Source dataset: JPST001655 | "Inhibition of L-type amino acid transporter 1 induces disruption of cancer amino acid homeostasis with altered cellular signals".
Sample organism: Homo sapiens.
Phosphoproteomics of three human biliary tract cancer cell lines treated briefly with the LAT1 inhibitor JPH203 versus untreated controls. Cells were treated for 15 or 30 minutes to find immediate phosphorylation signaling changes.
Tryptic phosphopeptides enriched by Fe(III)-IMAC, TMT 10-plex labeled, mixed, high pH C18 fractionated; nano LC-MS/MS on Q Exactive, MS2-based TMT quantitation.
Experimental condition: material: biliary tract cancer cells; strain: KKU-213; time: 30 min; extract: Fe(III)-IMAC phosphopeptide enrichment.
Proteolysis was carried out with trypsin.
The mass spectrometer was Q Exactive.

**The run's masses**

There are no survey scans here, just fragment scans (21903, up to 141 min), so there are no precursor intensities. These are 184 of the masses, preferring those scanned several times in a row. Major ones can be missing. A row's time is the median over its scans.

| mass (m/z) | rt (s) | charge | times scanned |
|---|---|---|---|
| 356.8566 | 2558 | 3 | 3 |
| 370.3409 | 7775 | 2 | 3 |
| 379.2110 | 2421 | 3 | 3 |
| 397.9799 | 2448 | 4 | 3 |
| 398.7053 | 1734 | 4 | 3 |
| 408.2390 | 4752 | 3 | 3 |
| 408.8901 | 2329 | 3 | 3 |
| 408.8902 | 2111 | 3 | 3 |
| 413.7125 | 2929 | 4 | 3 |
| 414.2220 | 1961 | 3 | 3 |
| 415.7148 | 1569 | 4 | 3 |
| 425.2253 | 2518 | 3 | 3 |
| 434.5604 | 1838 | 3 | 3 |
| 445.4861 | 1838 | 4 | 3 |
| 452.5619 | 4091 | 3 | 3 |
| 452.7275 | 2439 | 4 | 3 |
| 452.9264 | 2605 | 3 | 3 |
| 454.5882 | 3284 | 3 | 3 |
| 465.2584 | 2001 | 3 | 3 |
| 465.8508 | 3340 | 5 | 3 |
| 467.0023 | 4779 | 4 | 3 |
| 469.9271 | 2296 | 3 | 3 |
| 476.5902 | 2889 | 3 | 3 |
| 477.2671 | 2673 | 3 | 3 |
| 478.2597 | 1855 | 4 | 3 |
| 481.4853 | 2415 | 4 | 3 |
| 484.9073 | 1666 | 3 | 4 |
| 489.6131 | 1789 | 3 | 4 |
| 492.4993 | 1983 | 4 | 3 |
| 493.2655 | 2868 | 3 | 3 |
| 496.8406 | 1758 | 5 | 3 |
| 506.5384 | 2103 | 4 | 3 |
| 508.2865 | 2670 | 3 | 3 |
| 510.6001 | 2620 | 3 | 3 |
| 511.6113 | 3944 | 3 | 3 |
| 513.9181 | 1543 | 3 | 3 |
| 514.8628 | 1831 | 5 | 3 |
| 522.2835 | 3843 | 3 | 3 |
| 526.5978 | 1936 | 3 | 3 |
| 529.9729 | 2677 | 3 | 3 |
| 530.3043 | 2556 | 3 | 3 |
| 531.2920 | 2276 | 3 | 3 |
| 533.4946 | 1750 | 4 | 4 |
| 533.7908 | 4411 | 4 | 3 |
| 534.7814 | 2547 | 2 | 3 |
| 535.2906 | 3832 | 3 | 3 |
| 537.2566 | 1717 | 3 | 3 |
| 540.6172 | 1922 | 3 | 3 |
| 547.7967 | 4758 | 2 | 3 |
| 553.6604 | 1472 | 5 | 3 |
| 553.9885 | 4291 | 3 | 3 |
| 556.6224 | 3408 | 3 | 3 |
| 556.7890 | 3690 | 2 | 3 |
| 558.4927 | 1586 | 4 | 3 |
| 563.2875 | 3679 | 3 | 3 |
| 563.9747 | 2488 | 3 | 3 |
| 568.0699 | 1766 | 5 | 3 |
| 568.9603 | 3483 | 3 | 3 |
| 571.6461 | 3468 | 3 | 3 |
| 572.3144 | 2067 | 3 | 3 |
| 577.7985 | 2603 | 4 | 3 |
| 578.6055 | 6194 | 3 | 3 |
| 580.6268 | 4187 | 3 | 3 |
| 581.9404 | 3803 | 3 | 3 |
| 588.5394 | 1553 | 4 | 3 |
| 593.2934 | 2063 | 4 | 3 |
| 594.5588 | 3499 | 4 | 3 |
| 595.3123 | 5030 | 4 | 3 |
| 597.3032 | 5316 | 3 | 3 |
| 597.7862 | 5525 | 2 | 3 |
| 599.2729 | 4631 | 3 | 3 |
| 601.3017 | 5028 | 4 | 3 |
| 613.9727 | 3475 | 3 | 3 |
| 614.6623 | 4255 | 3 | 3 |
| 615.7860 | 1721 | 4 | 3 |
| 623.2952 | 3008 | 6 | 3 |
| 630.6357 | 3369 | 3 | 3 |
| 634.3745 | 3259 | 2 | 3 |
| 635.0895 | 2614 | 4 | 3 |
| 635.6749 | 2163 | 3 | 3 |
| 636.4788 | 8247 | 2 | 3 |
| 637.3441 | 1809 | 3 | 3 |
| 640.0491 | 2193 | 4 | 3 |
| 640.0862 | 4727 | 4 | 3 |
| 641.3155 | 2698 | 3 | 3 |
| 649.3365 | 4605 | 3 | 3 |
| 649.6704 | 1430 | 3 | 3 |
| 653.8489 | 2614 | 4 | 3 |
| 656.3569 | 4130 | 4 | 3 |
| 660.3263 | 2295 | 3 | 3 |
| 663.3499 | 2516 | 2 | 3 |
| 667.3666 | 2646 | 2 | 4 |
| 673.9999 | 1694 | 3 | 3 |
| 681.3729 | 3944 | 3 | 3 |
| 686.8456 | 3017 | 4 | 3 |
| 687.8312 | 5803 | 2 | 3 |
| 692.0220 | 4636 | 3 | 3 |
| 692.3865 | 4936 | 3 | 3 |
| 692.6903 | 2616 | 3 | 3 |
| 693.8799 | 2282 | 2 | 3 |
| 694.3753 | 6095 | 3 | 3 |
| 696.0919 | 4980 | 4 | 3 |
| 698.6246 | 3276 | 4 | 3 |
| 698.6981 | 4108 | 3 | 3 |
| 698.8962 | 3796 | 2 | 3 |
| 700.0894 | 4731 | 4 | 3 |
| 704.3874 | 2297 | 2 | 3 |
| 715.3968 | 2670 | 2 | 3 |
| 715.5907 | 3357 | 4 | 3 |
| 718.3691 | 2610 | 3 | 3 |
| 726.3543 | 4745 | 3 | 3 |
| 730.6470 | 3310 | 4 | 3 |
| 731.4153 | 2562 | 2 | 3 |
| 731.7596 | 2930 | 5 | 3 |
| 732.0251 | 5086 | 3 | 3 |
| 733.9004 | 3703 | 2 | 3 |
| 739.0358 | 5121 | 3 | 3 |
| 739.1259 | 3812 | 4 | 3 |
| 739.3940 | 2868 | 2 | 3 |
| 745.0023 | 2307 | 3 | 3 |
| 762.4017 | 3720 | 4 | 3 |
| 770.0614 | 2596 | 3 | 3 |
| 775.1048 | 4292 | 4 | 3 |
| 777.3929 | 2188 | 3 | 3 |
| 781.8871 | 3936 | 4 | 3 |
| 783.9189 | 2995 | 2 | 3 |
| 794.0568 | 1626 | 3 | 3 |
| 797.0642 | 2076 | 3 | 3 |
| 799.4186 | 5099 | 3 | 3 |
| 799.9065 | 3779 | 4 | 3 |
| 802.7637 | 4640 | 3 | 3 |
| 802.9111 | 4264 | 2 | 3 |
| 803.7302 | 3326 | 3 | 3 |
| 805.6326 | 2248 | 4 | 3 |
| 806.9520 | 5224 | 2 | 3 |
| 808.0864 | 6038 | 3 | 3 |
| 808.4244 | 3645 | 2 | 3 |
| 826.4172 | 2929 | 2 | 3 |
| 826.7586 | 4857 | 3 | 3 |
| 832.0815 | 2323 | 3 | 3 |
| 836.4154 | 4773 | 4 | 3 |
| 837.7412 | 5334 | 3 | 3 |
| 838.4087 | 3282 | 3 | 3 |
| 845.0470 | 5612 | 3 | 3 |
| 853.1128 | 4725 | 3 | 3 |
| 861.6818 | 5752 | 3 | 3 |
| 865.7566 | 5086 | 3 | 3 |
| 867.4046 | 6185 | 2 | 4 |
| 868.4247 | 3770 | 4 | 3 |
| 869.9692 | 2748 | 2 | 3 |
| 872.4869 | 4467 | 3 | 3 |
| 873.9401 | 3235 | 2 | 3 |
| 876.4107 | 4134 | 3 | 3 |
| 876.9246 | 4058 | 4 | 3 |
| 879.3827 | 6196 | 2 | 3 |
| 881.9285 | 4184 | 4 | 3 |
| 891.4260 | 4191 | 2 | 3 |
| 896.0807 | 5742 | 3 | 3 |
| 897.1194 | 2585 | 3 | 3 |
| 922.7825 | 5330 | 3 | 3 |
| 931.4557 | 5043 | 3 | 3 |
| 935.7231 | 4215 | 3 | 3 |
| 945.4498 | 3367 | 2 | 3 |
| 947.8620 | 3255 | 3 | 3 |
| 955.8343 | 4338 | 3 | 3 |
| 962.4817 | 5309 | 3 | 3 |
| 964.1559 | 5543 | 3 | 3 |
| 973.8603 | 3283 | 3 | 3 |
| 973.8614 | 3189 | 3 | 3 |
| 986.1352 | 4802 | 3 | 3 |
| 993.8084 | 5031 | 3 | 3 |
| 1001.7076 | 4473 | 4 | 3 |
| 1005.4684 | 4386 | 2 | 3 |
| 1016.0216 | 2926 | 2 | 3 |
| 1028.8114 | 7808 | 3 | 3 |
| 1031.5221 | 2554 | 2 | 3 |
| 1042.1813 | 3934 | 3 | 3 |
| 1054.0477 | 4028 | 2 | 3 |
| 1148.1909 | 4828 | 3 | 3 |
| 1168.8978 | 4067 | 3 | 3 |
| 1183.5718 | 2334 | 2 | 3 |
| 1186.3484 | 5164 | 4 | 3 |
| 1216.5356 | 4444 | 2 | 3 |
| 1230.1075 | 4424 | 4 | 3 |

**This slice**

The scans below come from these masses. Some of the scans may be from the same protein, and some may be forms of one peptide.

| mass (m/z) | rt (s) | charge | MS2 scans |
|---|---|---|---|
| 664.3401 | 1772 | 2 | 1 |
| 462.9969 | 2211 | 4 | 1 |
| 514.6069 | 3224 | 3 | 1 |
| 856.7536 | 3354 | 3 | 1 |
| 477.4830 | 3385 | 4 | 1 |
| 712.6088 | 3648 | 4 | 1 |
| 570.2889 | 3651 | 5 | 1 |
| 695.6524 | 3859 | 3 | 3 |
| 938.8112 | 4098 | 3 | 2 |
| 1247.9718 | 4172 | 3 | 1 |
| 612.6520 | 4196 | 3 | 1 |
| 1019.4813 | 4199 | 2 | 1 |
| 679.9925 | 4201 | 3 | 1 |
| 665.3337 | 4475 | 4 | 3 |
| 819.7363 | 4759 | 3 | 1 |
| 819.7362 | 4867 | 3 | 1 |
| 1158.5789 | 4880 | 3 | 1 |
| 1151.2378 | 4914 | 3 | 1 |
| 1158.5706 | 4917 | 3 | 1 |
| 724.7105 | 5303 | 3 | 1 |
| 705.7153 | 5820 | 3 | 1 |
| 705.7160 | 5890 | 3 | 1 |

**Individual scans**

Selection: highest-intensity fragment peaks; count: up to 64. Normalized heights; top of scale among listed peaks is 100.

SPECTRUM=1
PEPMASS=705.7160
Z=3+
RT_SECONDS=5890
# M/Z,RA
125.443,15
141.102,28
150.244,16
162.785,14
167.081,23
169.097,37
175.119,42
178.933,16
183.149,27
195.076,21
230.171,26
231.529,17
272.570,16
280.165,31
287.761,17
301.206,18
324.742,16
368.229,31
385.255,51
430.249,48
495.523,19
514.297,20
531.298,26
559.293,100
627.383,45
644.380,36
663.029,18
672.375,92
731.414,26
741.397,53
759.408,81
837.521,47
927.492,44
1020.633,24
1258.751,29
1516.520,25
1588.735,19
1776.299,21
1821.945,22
Call: [+229.1629]-AEELSPAALS[+79.9663]PLLEPIR (99%)
From: Rho guanine nucleotide exchange factor 35 (ARHGEF35, A5YM69)
Fragment assignments: int PA-CO = 141.102; int PA = 169.097; y1+ = 175.119; cleaved tag = 230.171; b1+ = 301.206; y3-NH3+ = 368.229; y3+ = 385.255; b2+ = 430.249; y4+ = 514.297; a3+ = 531.298; b3+ = 559.293; y5+ = 627.383; a4+ = 644.380; b4+ = 672.375; a5+ = 731.414; b5-H2O+ = 741.397; b5+ = 759.408; y7+ = 837.521; b7+ = 927.492; y12-H3PO4+ = 1258.751

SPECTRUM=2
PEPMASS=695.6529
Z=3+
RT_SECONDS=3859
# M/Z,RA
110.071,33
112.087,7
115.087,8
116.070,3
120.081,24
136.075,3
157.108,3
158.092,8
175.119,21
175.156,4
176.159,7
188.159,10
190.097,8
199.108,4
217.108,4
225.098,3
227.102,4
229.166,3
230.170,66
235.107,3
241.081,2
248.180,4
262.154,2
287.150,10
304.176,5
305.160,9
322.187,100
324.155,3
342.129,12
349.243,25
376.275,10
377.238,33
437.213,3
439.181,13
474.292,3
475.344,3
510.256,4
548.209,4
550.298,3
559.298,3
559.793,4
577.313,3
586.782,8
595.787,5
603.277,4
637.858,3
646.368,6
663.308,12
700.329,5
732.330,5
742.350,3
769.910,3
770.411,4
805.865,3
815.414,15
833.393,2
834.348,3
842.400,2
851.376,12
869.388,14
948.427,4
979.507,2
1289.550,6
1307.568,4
Call: [+229.1629]-FPPEDFRHS[+79.9663]PEDFR (99%)
From: RNA-binding protein 12B (RBM12B, Q8IXT5)
Fragment assignments: imm H = 110.071; imm R-NH3 = 112.087; imm F = 120.081; y1-H2O+ = 157.108; y1-NH3+ = 158.092; y1+ = 175.119; int PE-CO = 199.108; int PE = 227.102; cleaved tag = 230.170; y2-H2O+ = 304.176; y2-NH3+ = 305.160; y2+ = 322.187; int PPE = 324.155; int PED = 342.129; a1+ = 349.243; b1+ = 377.238; y3+ = 437.213; int PPED = 439.181; b2+ = 474.292; b7++ = 559.793; y9-H3PO4++ = 586.782; y5+ = 663.308; y6-H3PO4+ = 732.330; int PPEDFR = 742.350; y13-H3PO4++ = 805.865; b5+ = 815.414; b12-H3PO4++ = 833.393; y7-H3PO4+ = 869.388

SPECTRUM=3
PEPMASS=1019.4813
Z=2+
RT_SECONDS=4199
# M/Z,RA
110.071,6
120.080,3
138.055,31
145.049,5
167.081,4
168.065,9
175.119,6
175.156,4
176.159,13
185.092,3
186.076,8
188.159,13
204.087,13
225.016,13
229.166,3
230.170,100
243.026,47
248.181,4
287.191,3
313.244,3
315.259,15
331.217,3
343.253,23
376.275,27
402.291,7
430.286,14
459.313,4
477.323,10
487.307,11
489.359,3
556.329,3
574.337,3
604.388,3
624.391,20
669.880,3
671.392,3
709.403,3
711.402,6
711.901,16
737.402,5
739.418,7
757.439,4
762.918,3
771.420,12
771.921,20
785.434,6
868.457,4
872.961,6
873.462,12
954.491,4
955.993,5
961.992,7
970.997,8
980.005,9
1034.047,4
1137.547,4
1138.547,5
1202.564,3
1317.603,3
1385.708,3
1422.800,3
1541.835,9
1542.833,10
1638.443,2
Call: [+229.1629]-LSGPSNS[+79.9663]SMEDFTK[+229.1629] (55%) / [+229.1629]-LSGPSNSS[+79.9663]MEDFTK[+229.1629] (40%)
These differ only in where the modification sits.
From: Isoform 2 of Ras GTPase-activating protein nGAP (RASAL2, Q9UJF2-2) (or a close relative)
Fragment assignments for the leading candidate: imm F = 120.080; cleaved tag = 230.170; a1+ = 315.259; b1+ = 343.253; y1+ = 376.275; a2+ = 402.291; b2+ = 430.286; a3+ = 459.313; y2+ = 477.323; b3+ = 487.307; y3+ = 624.391; b5+ = 671.392; y4+ = 739.418; a6+ = 757.439; b6+ = 785.434; y5+ = 868.457

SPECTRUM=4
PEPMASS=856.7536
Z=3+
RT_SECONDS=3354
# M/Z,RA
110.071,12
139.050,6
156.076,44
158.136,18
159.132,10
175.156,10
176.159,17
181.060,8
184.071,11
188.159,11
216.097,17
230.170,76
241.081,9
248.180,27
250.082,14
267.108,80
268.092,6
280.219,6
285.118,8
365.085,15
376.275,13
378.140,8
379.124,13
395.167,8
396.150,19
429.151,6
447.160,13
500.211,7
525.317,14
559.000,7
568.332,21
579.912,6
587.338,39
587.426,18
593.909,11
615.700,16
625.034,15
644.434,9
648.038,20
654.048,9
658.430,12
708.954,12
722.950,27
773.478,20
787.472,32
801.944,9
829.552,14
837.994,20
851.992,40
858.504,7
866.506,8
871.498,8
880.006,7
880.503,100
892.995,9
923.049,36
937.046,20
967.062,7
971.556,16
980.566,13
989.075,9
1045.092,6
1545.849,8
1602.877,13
Call: [+229.1629]-K[+229.1629]LTDS[+79.9663]PGLFS[+79.9663]AQDTSLNR (25%) / [+229.1629]-K[+229.1629]LT[+79.9663]DS[+79.9663]PGLFSAQDTSLNR (15%) / something else (60%)
These differ only in where the modification sits.
From: Histone-lysine N-methyltransferase ASH1L (ASH1L, Q9NR48), if the peptide is right
Fragment assignments for the leading candidate: cleaved tag = 230.170; b1+ = 587.426

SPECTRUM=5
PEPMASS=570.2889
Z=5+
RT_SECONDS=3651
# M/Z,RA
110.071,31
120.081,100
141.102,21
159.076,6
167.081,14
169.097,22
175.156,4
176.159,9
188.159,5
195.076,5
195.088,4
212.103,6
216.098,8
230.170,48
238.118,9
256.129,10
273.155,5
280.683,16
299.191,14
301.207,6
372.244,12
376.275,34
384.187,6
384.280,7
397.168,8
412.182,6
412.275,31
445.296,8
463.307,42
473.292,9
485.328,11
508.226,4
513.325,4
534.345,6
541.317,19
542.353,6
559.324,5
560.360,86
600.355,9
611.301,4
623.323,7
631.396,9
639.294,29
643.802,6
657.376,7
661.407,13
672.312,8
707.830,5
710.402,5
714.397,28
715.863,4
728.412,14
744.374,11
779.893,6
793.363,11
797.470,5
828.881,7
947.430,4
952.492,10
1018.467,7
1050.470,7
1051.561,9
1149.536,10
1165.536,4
Call: [+229.1629]-S[+79.9663]LEPAENVHGAGGGAFPASQTPSK[+229.1629] (99%)
From: Proto-oncogene tyrosine-protein kinase Src (SRC, P12931)
Fragment assignments: imm H = 110.071; imm F = 120.081; int PA-CO = 141.102; int AS = 159.076; int PA = 169.097; int HG = 195.088; int SQ = 216.098; cleaved tag = 230.170; int PAS-H2O = 238.118; int PAS = 256.129; y3++ = 280.683; y1+ = 376.275; int PASQ = 384.187; b1+ = 397.168; int PAEN = 412.182; b2-H3PO4+ = 412.275; y2-H2O+ = 445.296; y2+ = 463.307; b3-H3PO4+ = 541.317; y3-H2O+ = 542.353; y3+ = 560.360; a3+ = 611.301; b10-H3PO4++ = 623.323; b3+ = 639.294; b9++ = 643.802; y4+ = 661.407; b10++ = 672.312; b11++ = 707.830; b13-H3PO4++ = 715.863; b14-H3PO4++ = 744.374; b15-H3PO4++ = 779.893; b14++ = 793.363; b15++ = 828.881; b7-H3PO4+ = 952.492; b7+ = 1050.470; b8-H3PO4+ = 1051.561; b8+ = 1149.536

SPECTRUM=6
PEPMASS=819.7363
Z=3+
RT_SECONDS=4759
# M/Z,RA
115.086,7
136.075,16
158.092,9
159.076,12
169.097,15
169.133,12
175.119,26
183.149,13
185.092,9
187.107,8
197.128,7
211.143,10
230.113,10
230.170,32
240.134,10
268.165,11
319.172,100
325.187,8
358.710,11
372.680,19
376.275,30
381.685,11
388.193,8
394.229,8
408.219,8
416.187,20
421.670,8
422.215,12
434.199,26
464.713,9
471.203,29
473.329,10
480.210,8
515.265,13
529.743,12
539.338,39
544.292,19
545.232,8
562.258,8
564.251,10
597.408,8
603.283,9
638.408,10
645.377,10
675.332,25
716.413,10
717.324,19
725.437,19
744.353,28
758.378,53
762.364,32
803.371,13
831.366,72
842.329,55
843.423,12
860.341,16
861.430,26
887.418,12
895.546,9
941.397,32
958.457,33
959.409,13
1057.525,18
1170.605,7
Call: [+229.1629]-STGS[+79.9663]MSVVSAALVAEPVQN[+0.9840]GSR (90%)
From: Isoform 2 of Ras GTPase-activating protein nGAP (RASAL2, Q9UJF2-2) (or a close relative)
Fragment assignments: y1-NH3+ = 158.092; int TG = 159.076; int SV-H2O = 169.097; int PV-CO = 169.133; y1+ = 175.119; int SV = 187.107; int PV = 197.128; int SAA = 230.113; cleaved tag = 230.170; y3+ = 319.172; int PVQ = 325.187; y4-H2O+ = 416.187; y4+ = 434.199; b4-H3PO4+ = 544.292; y5-NH3+ = 545.232; y5+ = 562.258; b5-H3PO4+ = 675.332; y7+ = 758.378; b6-H3PO4+ = 762.364; b6-H2O+ = 842.329; b6+ = 860.341; b7-H3PO4+ = 861.430; y8+ = 887.418; b7-H2O+ = 941.397; y9+ = 958.457; b7+ = 959.409; y10+ = 1057.525; y11+ = 1170.605

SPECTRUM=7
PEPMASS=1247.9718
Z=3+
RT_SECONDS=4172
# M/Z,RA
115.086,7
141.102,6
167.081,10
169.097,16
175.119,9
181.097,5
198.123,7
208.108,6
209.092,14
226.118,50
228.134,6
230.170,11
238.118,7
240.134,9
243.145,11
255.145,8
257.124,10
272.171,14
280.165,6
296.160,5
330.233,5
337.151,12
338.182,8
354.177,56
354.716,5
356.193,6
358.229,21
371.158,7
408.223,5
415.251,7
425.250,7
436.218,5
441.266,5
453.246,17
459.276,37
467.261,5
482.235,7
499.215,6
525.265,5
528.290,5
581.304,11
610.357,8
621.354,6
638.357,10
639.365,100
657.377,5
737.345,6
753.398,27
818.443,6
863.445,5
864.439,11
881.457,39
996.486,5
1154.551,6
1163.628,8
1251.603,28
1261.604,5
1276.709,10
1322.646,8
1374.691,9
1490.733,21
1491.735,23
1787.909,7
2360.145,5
Call: [+229.1629]-QTPT[+79.9663]PPTTQLPQQVQPSLPAAPSADQPQQQPR (75%) / [+229.1629]-QTPTPPT[+79.9663]TQLPQQVQPSLPAAPSADQPQQQPR (10%) / something else (15%)
These differ only in where the modification sits.
From: Histone acetyltransferase p300 (EP300, Q09472)
Fragment assignments for the leading candidate: int PA-CO = 141.102; int PA = 169.097; y1+ = 175.119; int PQ-CO = 198.123; int PQ = 226.118; int QV = 228.134; cleaved tag = 230.170; int PAA = 240.134; y2-NH3+ = 255.145; int QQ = 257.124; y2+ = 272.171; int PPT = 296.160; a1+ = 330.233; int PQQ = 354.177; int QQV = 356.193; b1+ = 358.229; int PSAD = 371.158; b2-H2O+ = 441.266; int PQQV = 453.246; b2+ = 459.276; int QLPQ = 467.261; int QPQQ = 482.235; int PSADQ = 499.215; y9-H2O++ = 525.265; y4+ = 528.290; int PQQVQ = 581.304; b4-H3PO4+ = 639.365; b4+ = 737.345; y6+ = 753.398; y7-NH3+ = 864.439; y7+ = 881.457; y8+ = 996.486; y10+ = 1154.551; b9-H3PO4+ = 1163.628; y11+ = 1251.603; b9+ = 1261.604; b10-H3PO4+ = 1276.709; y12+ = 1322.646; b10+ = 1374.691; y14+ = 1490.733; y14+ 13C = 1491.735; y17+ = 1787.909

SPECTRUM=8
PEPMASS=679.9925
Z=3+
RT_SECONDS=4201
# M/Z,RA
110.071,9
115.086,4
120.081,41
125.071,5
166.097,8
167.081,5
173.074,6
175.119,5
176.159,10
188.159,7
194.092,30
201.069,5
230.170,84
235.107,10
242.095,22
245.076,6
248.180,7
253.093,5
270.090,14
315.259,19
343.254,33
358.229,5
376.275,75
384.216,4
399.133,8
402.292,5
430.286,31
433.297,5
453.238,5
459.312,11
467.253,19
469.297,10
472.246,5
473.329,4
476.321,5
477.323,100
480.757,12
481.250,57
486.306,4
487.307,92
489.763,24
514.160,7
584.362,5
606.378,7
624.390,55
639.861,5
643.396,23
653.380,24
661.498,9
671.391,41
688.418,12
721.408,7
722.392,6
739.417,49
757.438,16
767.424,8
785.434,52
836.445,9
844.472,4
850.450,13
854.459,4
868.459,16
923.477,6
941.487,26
Call: [+229.1629]-LSGPSNSS[+79.9663]MEDFTK[+229.1629] (60%) / [+229.1629]-LSGPSNS[+79.9663]SMEDFTK[+229.1629] (35%)
These differ only in where the modification sits.
From: Isoform 2 of Ras GTPase-activating protein nGAP (RASAL2, Q9UJF2-2) (or a close relative)
Fragment assignments for the leading candidate: imm F = 120.081; cleaved tag = 230.170; int ED = 245.076; a1+ = 315.259; b1+ = 343.254; y1+ = 376.275; a2+ = 402.292; b2+ = 430.286; a3+ = 459.312; b3-H2O+ = 469.297; y2+ = 477.323; b3+ = 487.307; b4+ = 584.362; y3-H2O+ = 606.378; y3+ = 624.390; a5+ = 643.396; b5-H2O+ = 653.380; b5+ = 671.391; y4-H2O+ = 721.408; y4-NH3+ = 722.392; y4+ = 739.417; a6+ = 757.438; b6-H2O+ = 767.424; b6+ = 785.434; y5-H2O+ = 850.450; b7-H2O+ = 854.459; y5+ = 868.459; b8-H3PO4+ = 941.487

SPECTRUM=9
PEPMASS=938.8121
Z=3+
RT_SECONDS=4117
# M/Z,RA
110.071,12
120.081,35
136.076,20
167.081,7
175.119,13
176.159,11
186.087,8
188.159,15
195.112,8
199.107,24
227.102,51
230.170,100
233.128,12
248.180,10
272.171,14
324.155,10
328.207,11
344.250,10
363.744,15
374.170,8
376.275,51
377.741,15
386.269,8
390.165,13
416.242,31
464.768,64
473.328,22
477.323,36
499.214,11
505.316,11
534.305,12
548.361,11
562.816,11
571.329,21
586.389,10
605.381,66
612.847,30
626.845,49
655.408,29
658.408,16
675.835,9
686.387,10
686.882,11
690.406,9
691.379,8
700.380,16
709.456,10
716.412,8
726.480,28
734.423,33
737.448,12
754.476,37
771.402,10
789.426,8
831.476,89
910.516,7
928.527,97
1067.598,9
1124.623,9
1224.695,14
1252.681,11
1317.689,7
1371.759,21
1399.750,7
Call: [+229.1629]-RTVS[+79.9663]VPSEGQFPEYPPEGATK[+229.1629] (95%)
From: Isoform 2 of Ras GTPase-activating protein nGAP (RASAL2, Q9UJF2-2)
Fragment assignments: imm F = 120.081; imm Y = 136.076; int GQ = 186.087; int PP = 195.112; int PE-CO = 199.107; int PE = 227.102; cleaved tag = 230.170; int PPE = 324.155; b4-H3PO4++ = 328.207; int FPE = 374.170; y1+ = 376.275; b5-H3PO4++ = 377.741; b1+ = 386.269; int PEY = 390.165; y6++ = 416.242; y7++ = 464.768; y2+ = 477.323; int PSEGQ = 499.214; b8-H3PO4++ = 534.305; y3+ = 548.361; b9-H3PO4++ = 562.816; b3+ = 586.389; y4+ = 605.381; b10-H3PO4++ = 626.845; b4-H3PO4+ = 655.408; b10++ = 675.835; b11-H3PO4++ = 700.380; y5-H2O+ = 716.412; y5+ = 734.423; b5-H3PO4+ = 754.476; y6+ = 831.476; y7-H2O+ = 910.516; y7+ = 928.527; b8-H3PO4+ = 1067.598; b9-H3PO4+ = 1124.623; b10-H3PO4+ = 1252.681; y10+ = 1317.689; b11-H3PO4+ = 1399.750

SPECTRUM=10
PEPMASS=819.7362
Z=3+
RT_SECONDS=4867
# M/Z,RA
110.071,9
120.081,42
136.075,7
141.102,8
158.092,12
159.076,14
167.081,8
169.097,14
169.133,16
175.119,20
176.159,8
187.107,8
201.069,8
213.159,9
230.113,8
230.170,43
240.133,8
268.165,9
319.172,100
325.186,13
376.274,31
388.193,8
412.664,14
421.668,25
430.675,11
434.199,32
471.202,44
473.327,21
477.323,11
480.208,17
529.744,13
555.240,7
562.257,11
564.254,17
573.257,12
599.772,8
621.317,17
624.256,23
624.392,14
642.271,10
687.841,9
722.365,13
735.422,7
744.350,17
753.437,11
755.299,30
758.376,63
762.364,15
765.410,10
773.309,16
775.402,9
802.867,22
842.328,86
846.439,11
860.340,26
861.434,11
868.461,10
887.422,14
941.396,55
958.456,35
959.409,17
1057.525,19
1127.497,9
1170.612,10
Same precursor as scan 6, but 2 min later. A modification may sit on another residue here, which would move the fragments between the two sites. The peaks in common include that scan's y3+, y4+, y5+, y7+, y8+, y9+, y10+ and y11+.
Call: [+229.1629]-S[+79.9663]TGSMSVVSAALVAEPVQN[+0.9840]GSR (90%)
From: Isoform 2 of Ras GTPase-activating protein nGAP (RASAL2, Q9UJF2-2) (or a close relative)
Fragment assignments: y1-NH3+ = 158.092; int TG = 159.076; int SV-H2O = 169.097; y1+ = 175.119; int SV = 187.107; int LV = 213.159; int SAA = 230.113; cleaved tag = 230.170; y3+ = 319.172; int PVQ = 325.186; y4+ = 434.199; b2-H2O+ = 480.208; b3+ = 555.240; y5+ = 562.257; b4-H2O+ = 624.256; b4+ = 642.271; b5-H2O+ = 755.299; y7+ = 758.376; b6-H3PO4+ = 762.364; b5+ = 773.309; b6-H2O+ = 842.328; b6+ = 860.340; b7-H3PO4+ = 861.434; y8+ = 887.422; b7-H2O+ = 941.396; y9+ = 958.456; b7+ = 959.409; y10+ = 1057.525; b9-H2O+ = 1127.497; y11+ = 1170.612

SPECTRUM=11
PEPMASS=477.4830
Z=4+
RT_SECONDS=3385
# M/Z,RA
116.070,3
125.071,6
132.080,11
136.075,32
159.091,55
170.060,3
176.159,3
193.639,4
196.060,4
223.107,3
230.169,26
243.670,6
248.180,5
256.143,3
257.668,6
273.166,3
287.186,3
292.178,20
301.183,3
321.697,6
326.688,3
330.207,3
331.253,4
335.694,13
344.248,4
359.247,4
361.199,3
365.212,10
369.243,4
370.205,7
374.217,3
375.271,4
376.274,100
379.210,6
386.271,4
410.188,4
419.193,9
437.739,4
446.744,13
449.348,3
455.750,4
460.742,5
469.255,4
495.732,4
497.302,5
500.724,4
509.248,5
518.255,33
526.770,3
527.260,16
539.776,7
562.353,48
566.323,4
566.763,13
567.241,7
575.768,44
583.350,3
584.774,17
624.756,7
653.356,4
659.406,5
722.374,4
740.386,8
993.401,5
Call: [+229.1629]-RQS[+79.9663]SSYDDPWK[+229.1629] (65%) / [+229.1629]-RQSS[+79.9663]SYDDPWK[+229.1629] (30%)
These differ only in where the modification sits.
From: RalBP1-associated Eps domain-containing protein 1 (REPS1, Q96D71)
Fragment assignments for the leading candidate: imm Y = 136.075; imm W = 159.091; b1++ = 193.639; cleaved tag = 230.169; b2++ = 257.668; y2-NH3++ = 273.166; b3-H3PO4++ = 292.178; y3-NH3++ = 321.697; y3++ = 330.207; b4-H3PO4++ = 335.694; y1-NH3+ = 359.247; y1+ = 376.274; b5-H3PO4++ = 379.210; b1+ = 386.271; b5-H2O++ = 419.193; b6-H3PO4++ = 460.742; b2-NH3+ = 497.302; b6-H2O++ = 500.724; b7-H3PO4++ = 518.255; y6++ = 526.770; y2+ = 562.353; b7++ = 567.241; b8-H3PO4++ = 575.768; b3-H3PO4+ = 583.350; b8++ = 624.756; y3+ = 659.406

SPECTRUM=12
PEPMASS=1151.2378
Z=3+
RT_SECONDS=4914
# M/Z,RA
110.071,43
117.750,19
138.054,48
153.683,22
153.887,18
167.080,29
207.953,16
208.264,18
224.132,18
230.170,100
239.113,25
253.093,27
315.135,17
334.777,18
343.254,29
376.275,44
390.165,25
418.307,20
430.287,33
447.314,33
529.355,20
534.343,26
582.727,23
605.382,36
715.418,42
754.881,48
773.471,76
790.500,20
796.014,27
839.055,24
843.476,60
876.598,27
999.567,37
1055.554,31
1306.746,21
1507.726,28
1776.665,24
Call: [+229.1629]-LSVGEQPDVTHDPYEFLQS[+79.9663]PEPAASAK[+229.1629] at M+1 (75%) / [+229.1629]-LSVGEQPDVT[+79.9663]HDPYEFLQSPEPAASAK[+229.1629] at M+1 (10%) / something else (15%)
These differ only in where the modification sits.
From: Bromodomain-containing protein 9 (BRD9, Q9H8M2)
Fragment assignments for the leading candidate: imm H = 110.071; cleaved tag = 230.170; int TH = 239.113; int HD = 253.093; b1+ = 343.254; y1+ = 376.275; int PYE = 390.165; b2+ = 430.287; y2+ = 447.314; b3+ = 529.355; y3+ = 534.343; y4+ = 605.382; b5+ = 715.418; y6+ = 773.471; b6+ = 843.476; y8+ = 999.567; b8+ = 1055.554

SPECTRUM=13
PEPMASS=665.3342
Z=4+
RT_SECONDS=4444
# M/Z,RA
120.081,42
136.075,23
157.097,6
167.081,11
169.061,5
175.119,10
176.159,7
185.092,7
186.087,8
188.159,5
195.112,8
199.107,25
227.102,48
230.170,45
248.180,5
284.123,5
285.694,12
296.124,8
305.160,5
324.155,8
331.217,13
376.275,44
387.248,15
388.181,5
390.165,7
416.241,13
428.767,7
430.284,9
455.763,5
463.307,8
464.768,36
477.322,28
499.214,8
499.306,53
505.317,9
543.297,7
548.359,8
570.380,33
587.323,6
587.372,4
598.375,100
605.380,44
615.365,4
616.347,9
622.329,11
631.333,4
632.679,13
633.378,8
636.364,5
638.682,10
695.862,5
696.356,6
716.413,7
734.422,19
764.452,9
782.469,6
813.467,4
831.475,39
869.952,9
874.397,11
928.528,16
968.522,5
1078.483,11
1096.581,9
Relative to scan 9, this peptide measures about 156.11 Da lighter. Recurring here: that scan's y2+, y3+, y4+, y5+, y6+, y6++, y7+ and y7++. Moved by the same mass: scan 9's b3+ to 430.284 (b2+ here).
Call: [+229.1629]-TVS[+79.9663]VPSEGQFPEYPPEGATK[+229.1629] (99%)
From: Isoform 2 of Ras GTPase-activating protein nGAP (RASAL2, Q9UJF2-2)
Fragment assignments: imm F = 120.081; imm Y = 136.075; int PS-CO = 157.097; int PS-H2O = 167.081; int PS = 185.092; int GQ = 186.087; int PP = 195.112; int PE-CO = 199.107; int PE = 227.102; cleaved tag = 230.170; int PEG = 284.123; int PPE = 324.155; b1+ = 331.217; y1+ = 376.275; int PEY = 390.165; y6++ = 416.241; b2+ = 430.284; y7-H2O++ = 455.763; y7++ = 464.768; y2+ = 477.322; int PSEGQ = 499.214; b3-H3PO4+ = 499.306; y3+ = 548.359; y4-H2O+ = 587.372; b4-H3PO4+ = 598.375; y4+ = 605.380; b4+ = 696.356; y5-H2O+ = 716.413; y5+ = 734.422; y6-H2O+ = 813.467; y6+ = 831.475; y7+ = 928.528; b8-H3PO4+ = 968.522; b9-H3PO4+ = 1096.581

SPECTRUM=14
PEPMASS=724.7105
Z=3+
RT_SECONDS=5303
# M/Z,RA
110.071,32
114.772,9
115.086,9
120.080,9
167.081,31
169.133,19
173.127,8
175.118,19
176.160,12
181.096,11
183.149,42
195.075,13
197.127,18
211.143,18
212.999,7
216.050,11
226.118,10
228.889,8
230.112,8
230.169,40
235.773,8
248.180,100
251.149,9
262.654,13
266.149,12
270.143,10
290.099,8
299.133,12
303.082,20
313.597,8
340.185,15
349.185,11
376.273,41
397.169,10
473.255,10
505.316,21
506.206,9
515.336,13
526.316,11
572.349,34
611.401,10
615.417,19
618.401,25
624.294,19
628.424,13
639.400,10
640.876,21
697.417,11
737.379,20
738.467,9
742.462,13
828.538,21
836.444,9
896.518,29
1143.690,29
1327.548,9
Call: none found

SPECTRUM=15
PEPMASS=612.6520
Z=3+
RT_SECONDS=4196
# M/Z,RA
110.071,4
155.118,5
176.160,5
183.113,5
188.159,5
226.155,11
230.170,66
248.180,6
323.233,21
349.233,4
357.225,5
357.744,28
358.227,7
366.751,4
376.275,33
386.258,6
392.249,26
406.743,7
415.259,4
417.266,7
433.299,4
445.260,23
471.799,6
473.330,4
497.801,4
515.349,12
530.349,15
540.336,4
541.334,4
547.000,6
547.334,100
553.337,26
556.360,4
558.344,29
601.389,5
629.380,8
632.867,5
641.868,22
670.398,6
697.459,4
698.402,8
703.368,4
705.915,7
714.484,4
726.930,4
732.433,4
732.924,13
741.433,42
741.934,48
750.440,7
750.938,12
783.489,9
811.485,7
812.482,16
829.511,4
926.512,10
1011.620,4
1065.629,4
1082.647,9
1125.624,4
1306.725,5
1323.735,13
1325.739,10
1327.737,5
Call: unknown

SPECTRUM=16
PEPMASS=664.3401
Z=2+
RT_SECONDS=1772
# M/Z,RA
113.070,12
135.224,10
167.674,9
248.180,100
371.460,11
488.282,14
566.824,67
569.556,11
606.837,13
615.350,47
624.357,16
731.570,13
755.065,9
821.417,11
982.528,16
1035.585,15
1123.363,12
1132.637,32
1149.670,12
Call: no peptide assigned

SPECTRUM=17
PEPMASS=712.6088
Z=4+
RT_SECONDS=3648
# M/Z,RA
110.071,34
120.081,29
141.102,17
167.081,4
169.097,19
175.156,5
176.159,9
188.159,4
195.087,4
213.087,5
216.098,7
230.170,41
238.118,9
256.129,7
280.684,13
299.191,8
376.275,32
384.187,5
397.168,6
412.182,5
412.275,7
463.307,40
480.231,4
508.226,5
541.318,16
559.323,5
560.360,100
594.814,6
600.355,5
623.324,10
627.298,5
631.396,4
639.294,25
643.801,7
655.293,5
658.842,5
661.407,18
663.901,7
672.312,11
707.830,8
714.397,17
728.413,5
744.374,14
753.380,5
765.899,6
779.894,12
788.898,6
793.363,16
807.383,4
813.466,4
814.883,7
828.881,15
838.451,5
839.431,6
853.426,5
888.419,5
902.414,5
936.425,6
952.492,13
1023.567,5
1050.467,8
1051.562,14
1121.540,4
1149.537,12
The same neutral mass as scan 5, in a different charge state and at about the same time. The peaks in common include that scan's b11++, b14++, b15++, y1+, y2+, y3+, y3++ and y4+.
Call: [+229.1629]-S[+79.9663]LEPAENVHGAGGGAFPASQTPSK[+229.1629] (99%)
From: Proto-oncogene tyrosine-protein kinase Src (SRC, P12931)
Fragment assignments: imm H = 110.071; imm F = 120.081; int PA-CO = 141.102; int PA = 169.097; int HG = 195.087; int SQ = 216.098; cleaved tag = 230.170; int PAS-H2O = 238.118; int PAS = 256.129; y3++ = 280.684; y1+ = 376.275; int PASQ = 384.187; b1+ = 397.168; int PAEN = 412.182; b2-H3PO4+ = 412.275; y2+ = 463.307; b3-H3PO4+ = 541.318; y3+ = 560.360; b9-H3PO4++ = 594.814; b10-H3PO4++ = 623.324; b3+ = 639.294; b9++ = 643.801; b11-H3PO4++ = 658.842; y4+ = 661.407; b10++ = 672.312; b11++ = 707.830; b14-H3PO4++ = 744.374; b15-H3PO4++ = 779.894; b14++ = 793.363; b5+ = 807.383; b15++ = 828.881; b6-H3PO4+ = 838.451; b16-H3PO4++ = 853.426; b16++ = 902.414; b6+ = 936.425; b7-H3PO4+ = 952.492; b7+ = 1050.467; b8-H3PO4+ = 1051.562; a8+ = 1121.540; b8+ = 1149.537

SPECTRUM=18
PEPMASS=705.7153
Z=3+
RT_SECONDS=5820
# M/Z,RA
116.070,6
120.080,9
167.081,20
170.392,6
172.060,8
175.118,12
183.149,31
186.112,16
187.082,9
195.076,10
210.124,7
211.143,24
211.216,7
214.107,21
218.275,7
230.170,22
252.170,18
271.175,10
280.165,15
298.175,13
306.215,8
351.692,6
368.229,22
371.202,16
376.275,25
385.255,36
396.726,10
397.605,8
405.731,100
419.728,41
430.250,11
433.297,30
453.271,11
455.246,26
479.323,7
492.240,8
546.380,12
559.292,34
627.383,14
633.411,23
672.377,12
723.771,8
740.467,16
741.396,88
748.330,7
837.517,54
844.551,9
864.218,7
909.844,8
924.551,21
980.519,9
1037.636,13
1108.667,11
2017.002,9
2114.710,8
Same precursor as scan 1. A modification may sit on another residue here, which would move the fragments between the two sites. Recurring here: that scan's b2+, b3+, b4+, y1+, y3+, y5+ and y7+.
Call: [+229.1629]-AEELS[+79.9663]PAALSPLLEPIR (99%)
From: Rho guanine nucleotide exchange factor 35 (ARHGEF35, A5YM69)
Fragment assignments: y1+ = 175.118; cleaved tag = 230.170; y2-NH3+ = 271.175; int LSP-H2O = 280.165; int LSP = 298.175; y3-NH3+ = 368.229; y3+ = 385.255; b2+ = 430.250; int PLLE = 453.271; b3+ = 559.292; y5+ = 627.383; b4+ = 672.377; y6+ = 740.467; b5-H3PO4+ = 741.396; y7+ = 837.517; y8+ = 924.551; b8-H3PO4+ = 980.519; y9+ = 1037.636; y10+ = 1108.667

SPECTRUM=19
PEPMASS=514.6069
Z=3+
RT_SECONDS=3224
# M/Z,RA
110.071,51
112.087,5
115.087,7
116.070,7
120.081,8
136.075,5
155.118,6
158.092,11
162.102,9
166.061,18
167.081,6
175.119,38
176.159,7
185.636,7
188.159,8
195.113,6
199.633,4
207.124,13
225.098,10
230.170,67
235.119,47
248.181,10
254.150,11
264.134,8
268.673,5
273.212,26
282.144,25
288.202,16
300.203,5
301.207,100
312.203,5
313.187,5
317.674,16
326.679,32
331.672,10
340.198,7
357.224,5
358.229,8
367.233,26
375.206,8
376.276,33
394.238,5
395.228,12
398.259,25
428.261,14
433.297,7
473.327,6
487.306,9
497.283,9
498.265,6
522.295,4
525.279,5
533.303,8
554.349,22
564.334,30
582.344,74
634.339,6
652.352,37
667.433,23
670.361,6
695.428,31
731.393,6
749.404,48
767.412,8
Call: [+229.1629]-APPSLPHSAS[+79.9663]LR (95%) / [+229.1629]-APPSLPHS[+79.9663]ASLR (5%)
These differ only in where the modification sits.
From: Isoform 2 of Ras GTPase-activating protein nGAP (RASAL2, Q9UJF2-2) (or a close relative)
Fragment assignments for the leading candidate: imm H = 110.071; imm R-NH3 = 112.087; y1-NH3+ = 158.092; y1+ = 175.119; int PP = 195.113; int PH-CO = 207.124; int HS = 225.098; cleaved tag = 230.170; int PH = 235.119; int PPS-H2O = 264.134; a1+ = 273.212; int PPS = 282.144; y2+ = 288.202; b1+ = 301.207; y6-H3PO4++ = 326.679; y3-H3PO4+ = 357.224; y7-H3PO4++ = 375.206; int PPSL = 395.228; b2+ = 398.259; y4-H3PO4+ = 428.261; a4+ = 554.349; b4-H2O+ = 564.334; b4+ = 582.344; y6-H3PO4+ = 652.352; a5+ = 667.433; b5+ = 695.428; y7-H3PO4+ = 749.404

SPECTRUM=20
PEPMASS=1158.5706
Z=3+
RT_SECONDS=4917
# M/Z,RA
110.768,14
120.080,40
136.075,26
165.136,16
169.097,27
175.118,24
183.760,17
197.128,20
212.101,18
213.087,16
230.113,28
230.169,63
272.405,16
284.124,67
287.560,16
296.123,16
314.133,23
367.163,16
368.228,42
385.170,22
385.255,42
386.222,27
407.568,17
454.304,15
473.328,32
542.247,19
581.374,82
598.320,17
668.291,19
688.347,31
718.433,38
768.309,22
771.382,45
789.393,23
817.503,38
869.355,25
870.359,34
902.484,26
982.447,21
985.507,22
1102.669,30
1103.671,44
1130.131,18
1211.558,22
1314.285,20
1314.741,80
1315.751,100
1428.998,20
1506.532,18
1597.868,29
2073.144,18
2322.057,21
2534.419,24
Call: [+229.1629]-SS[+79.9663]SSQTLTQFDSNIAPADPDTAIVHPVPIR (40%) / [+229.1629]-S[+79.9663]SSSQTLTQFDSNIAPADPDTAIVHPVPIR (25%) / [+229.1629]-SSS[+79.9663]SQTLTQFDSNIAPADPDTAIVHPVPIR (15%) / [+229.1629]-SSSS[+79.9663]QTLTQFDSNIAPADPDTAIVHPVPIR (5%)
These differ only in where the modification sits.
From: RalBP1-associated Eps domain-containing protein 1 (REPS1, Q96D71)
Fragment assignments for the leading candidate: imm F = 120.080; int AP = 169.097; y1+ = 175.118; int PV = 197.128; int QT-H2O = 212.101; int DP = 213.087; int QT = 230.113; cleaved tag = 230.169; int PAD = 284.124; int PDT-H2O = 296.123; int PDT = 314.133; y3-NH3+ = 368.228; int PDTA = 385.170; y3+ = 385.255; b2-H3PO4+ = 386.222; y5+ = 581.374; b5-H3PO4+ = 688.347; y6+ = 718.433; b5-H2O+ = 768.309; b6-H3PO4+ = 789.393; y7+ = 817.503; b6-H2O+ = 869.355; b7-H3PO4+ = 902.484; b7-H2O+ = 982.447; y10+ = 1102.669; b9-H2O+ = 1211.558; y12+ = 1314.741; y12+ 13C = 1315.751; y15+ = 1597.868

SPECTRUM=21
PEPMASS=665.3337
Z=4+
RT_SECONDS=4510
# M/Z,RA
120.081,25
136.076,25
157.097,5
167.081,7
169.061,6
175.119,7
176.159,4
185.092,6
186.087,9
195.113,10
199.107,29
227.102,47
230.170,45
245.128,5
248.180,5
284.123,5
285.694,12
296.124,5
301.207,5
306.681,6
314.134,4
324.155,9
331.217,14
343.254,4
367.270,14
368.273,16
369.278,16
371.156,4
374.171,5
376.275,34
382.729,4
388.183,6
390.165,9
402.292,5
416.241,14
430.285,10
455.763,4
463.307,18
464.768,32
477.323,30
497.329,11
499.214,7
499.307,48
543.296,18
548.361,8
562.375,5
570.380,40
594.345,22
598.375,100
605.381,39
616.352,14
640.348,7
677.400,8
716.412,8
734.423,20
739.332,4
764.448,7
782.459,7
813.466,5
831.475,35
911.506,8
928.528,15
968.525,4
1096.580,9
Same precursor as scan 13. Recurring here: scan 13's y2+, y3+, y4+, y5+, y6+, y6++, y7+ and y7++.
Call: [+229.1629]-TVS[+79.9663]VPSEGQFPEYPPEGATK[+229.1629] (98%)
From: Isoform 2 of Ras GTPase-activating protein nGAP (RASAL2, Q9UJF2-2)
Fragment assignments: imm F = 120.081; imm Y = 136.076; int PS-CO = 157.097; int PS-H2O = 167.081; int PS = 185.092; int GQ = 186.087; int PP = 195.113; int PE-CO = 199.107; int PE = 227.102; cleaved tag = 230.170; int FP = 245.128; int PEG = 284.123; int PSE-H2O = 296.124; int PSE = 314.134; int PPE = 324.155; b1+ = 331.217; int PSEG = 371.156; int FPE = 374.171; y1+ = 376.275; int PEY = 390.165; a2+ = 402.292; y6++ = 416.241; b2+ = 430.285; y7-H2O++ = 455.763; y7++ = 464.768; y2+ = 477.323; int PSEGQ = 499.214; b3-H3PO4+ = 499.307; y3+ = 548.361; b4-H3PO4+ = 598.375; y4+ = 605.381; y5-H2O+ = 716.412; y5+ = 734.423; b6-H3PO4+ = 782.459; y6-H2O+ = 813.466; y6+ = 831.475; b7-H3PO4+ = 911.506; y7+ = 928.528; b8-H3PO4+ = 968.525; b9-H3PO4+ = 1096.580

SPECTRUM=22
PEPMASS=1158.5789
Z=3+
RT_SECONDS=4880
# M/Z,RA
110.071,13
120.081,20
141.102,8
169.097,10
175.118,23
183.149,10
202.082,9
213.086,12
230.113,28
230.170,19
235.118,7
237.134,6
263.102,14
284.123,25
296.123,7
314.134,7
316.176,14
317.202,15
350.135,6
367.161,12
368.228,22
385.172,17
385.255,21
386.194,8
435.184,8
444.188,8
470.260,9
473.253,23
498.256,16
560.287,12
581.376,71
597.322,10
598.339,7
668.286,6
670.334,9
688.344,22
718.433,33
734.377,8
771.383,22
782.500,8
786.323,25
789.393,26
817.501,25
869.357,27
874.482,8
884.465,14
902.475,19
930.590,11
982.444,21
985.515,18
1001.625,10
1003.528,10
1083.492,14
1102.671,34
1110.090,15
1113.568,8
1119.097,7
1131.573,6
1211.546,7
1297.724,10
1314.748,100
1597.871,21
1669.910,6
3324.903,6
Call: [+229.1629]-SSS[+79.9663]SQTLTQFDSNIAPADPDTAIVHPVPIR (50%) / [+229.1629]-SS[+79.9663]SSQTLTQFDSNIAPADPDTAIVHPVPIR (30%) / [+229.1629]-SSSS[+79.9663]QTLTQFDSNIAPADPDTAIVHPVPIR (20%)
These differ only in where the modification sits.
From: RalBP1-associated Eps domain-containing protein 1 (REPS1, Q96D71)
Fragment assignments for the leading candidate: imm H = 110.071; imm F = 120.081; int AP-CO = 141.102; int AP = 169.097; y1+ = 175.118; int SN = 202.082; int DP = 213.086; int QT = 230.113; cleaved tag = 230.170; int HP = 235.118; int VH = 237.134; int FD = 263.102; int PAD = 284.123; int PDT-H2O = 296.123; int PDT = 314.134; b1+ = 317.202; int FDS = 350.135; y3-NH3+ = 368.228; int PDTA = 385.172; y3+ = 385.255; b3-H3PO4+ = 473.253; int PDTAI = 498.256; b4-H3PO4+ = 560.287; y5+ = 581.376; int PDTAIV = 597.322; b5-H3PO4+ = 688.344; y6+ = 718.433; b5+ = 786.323; b6-H3PO4+ = 789.393; y7+ = 817.501; b6-H2O+ = 869.357; b7-H3PO4+ = 902.475; y8+ = 930.590; b7-H2O+ = 982.444; y9+ = 1001.625; b8-H3PO4+ = 1003.528; b8-H2O+ = 1083.492; y10+ = 1102.671; b9-H3PO4+ = 1131.573; b9-H2O+ = 1211.546; y12-NH3+ = 1297.724; y12+ = 1314.748; y15+ = 1597.871

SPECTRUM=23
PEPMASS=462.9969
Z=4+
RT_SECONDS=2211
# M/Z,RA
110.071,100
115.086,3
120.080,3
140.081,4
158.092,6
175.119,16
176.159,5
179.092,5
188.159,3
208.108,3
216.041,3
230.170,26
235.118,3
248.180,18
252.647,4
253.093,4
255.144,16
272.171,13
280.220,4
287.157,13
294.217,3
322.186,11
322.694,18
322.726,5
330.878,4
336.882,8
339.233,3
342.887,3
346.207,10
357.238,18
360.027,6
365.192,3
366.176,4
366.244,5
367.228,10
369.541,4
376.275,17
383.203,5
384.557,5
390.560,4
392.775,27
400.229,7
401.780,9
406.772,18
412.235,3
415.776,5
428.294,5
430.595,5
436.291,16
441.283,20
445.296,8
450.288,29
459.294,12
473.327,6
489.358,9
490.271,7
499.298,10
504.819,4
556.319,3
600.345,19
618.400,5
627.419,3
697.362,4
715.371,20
Call: [+229.1629]-K[+229.1629]GSVS[+79.9663]HDTVQPR (65%) / [+229.1629]-K[+229.1629]GS[+79.9663]VSHDTVQPR (35%)
These differ only in where the modification sits.
From: RalBP1-associated Eps domain-containing protein 1 (REPS1, Q96D71)
Fragment assignments for the leading candidate: imm H = 110.071; y1-NH3+ = 158.092; y1+ = 175.119; cleaved tag = 230.170; int HD = 253.093; y2-NH3+ = 255.144; y2+ = 272.171; b1++ = 294.217; b2++ = 322.726; b3-H2O++ = 357.238; b3++ = 366.244; y3-NH3+ = 383.203; y3+ = 400.229; b4-H2O++ = 406.772; b4++ = 415.776; b5-H3PO4++ = 450.288; b5-H2O++ = 490.271; y4+ = 499.298; y5+ = 600.345; b2-NH3+ = 627.419; y6-H2O+ = 697.362; y6+ = 715.371

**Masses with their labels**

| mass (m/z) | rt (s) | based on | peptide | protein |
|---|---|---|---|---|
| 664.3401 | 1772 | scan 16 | not assigned | - |
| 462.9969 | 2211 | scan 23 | [+229.1629]-K[+229.1629]GSVS[+79.9663]HDTVQPR (site uncertain) | REPS1 |
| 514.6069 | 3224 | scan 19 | [+229.1629]-APPSLPHSAS[+79.9663]LR (site uncertain) | RASAL2 (or a close relative) |
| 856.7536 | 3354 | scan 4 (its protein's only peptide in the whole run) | [+229.1629]-K[+229.1629]LTDS[+79.9663]PGLFS[+79.9663]AQDTSLNR (only a guess) | ASH1L, if the peptide is right (rests on one peptide) |
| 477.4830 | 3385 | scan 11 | [+229.1629]-RQS[+79.9663]SSYDDPWK[+229.1629] (site uncertain) | REPS1 |
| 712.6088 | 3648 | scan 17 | [+229.1629]-S[+79.9663]LEPAENVHGAGGGAFPASQTPSK[+229.1629] | SRC |
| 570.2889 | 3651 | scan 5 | [+229.1629]-S[+79.9663]LEPAENVHGAGGGAFPASQTPSK[+229.1629] | SRC |
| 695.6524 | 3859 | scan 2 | [+229.1629]-FPPEDFRHS[+79.9663]PEDFR | RBM12B |
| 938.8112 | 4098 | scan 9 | [+229.1629]-RTVS[+79.9663]VPSEGQFPEYPPEGATK[+229.1629] | RASAL2 |
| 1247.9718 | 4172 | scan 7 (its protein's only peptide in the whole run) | [+229.1629]-QTPT[+79.9663]PPTTQLPQQVQPSLPAAPSADQPQQQPR (site uncertain) | EP300 (rests on one peptide) |
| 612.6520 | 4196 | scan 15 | not assigned | - |
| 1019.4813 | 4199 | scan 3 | [+229.1629]-LSGPSNS[+79.9663]SMEDFTK[+229.1629] (site uncertain) | RASAL2 (or a close relative) |
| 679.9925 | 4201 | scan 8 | [+229.1629]-LSGPSNSS[+79.9663]MEDFTK[+229.1629] (site uncertain) | RASAL2 (or a close relative) |
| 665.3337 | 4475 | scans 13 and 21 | [+229.1629]-TVS[+79.9663]VPSEGQFPEYPPEGATK[+229.1629] | RASAL2 |
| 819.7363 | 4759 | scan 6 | [+229.1629]-STGS[+79.9663]MSVVSAALVAEPVQN[+0.9840]GSR | RASAL2 (or a close relative) |
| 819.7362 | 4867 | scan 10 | [+229.1629]-S[+79.9663]TGSMSVVSAALVAEPVQN[+0.9840]GSR | RASAL2 (or a close relative) |
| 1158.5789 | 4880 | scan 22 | [+229.1629]-SSS[+79.9663]SQTLTQFDSNIAPADPDTAIVHPVPIR (site uncertain) | REPS1 |
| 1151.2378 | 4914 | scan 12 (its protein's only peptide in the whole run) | [+229.1629]-LSVGEQPDVTHDPYEFLQS[+79.9663]PEPAASAK[+229.1629] at M+1 (site uncertain) | BRD9 (rests on one peptide) |
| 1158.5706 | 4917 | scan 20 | [+229.1629]-SS[+79.9663]SSQTLTQFDSNIAPADPDTAIVHPVPIR (site uncertain) | REPS1 |
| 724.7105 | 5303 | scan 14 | not assigned | - |
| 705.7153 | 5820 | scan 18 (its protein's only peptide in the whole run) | [+229.1629]-AEELS[+79.9663]PAALSPLLEPIR | ARHGEF35 (rests on one peptide) |
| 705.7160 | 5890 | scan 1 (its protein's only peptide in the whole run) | [+229.1629]-AEELSPAALS[+79.9663]PLLEPIR | ARHGEF35 (rests on one peptide) |

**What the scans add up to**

- Scans 3, 6, 8, 9, 10, 13, 19 and 21: 5 peptides of Isoform 2 of Ras GTPase-activating protein nGAP (RASAL2, Q9UJF2-2). These scans cover residues 131-151, 964-977 and 1025-1058 of its 1280 residues. 3 of the peptides could also come from a close relative.
- Scans 11, 20, 22 and 23: 3 peptides of RalBP1-associated Eps domain-containing protein 1 (REPS1, Q96D71). These scans cover residues 141-152, 270-280 and 428-457 of its 796 residues.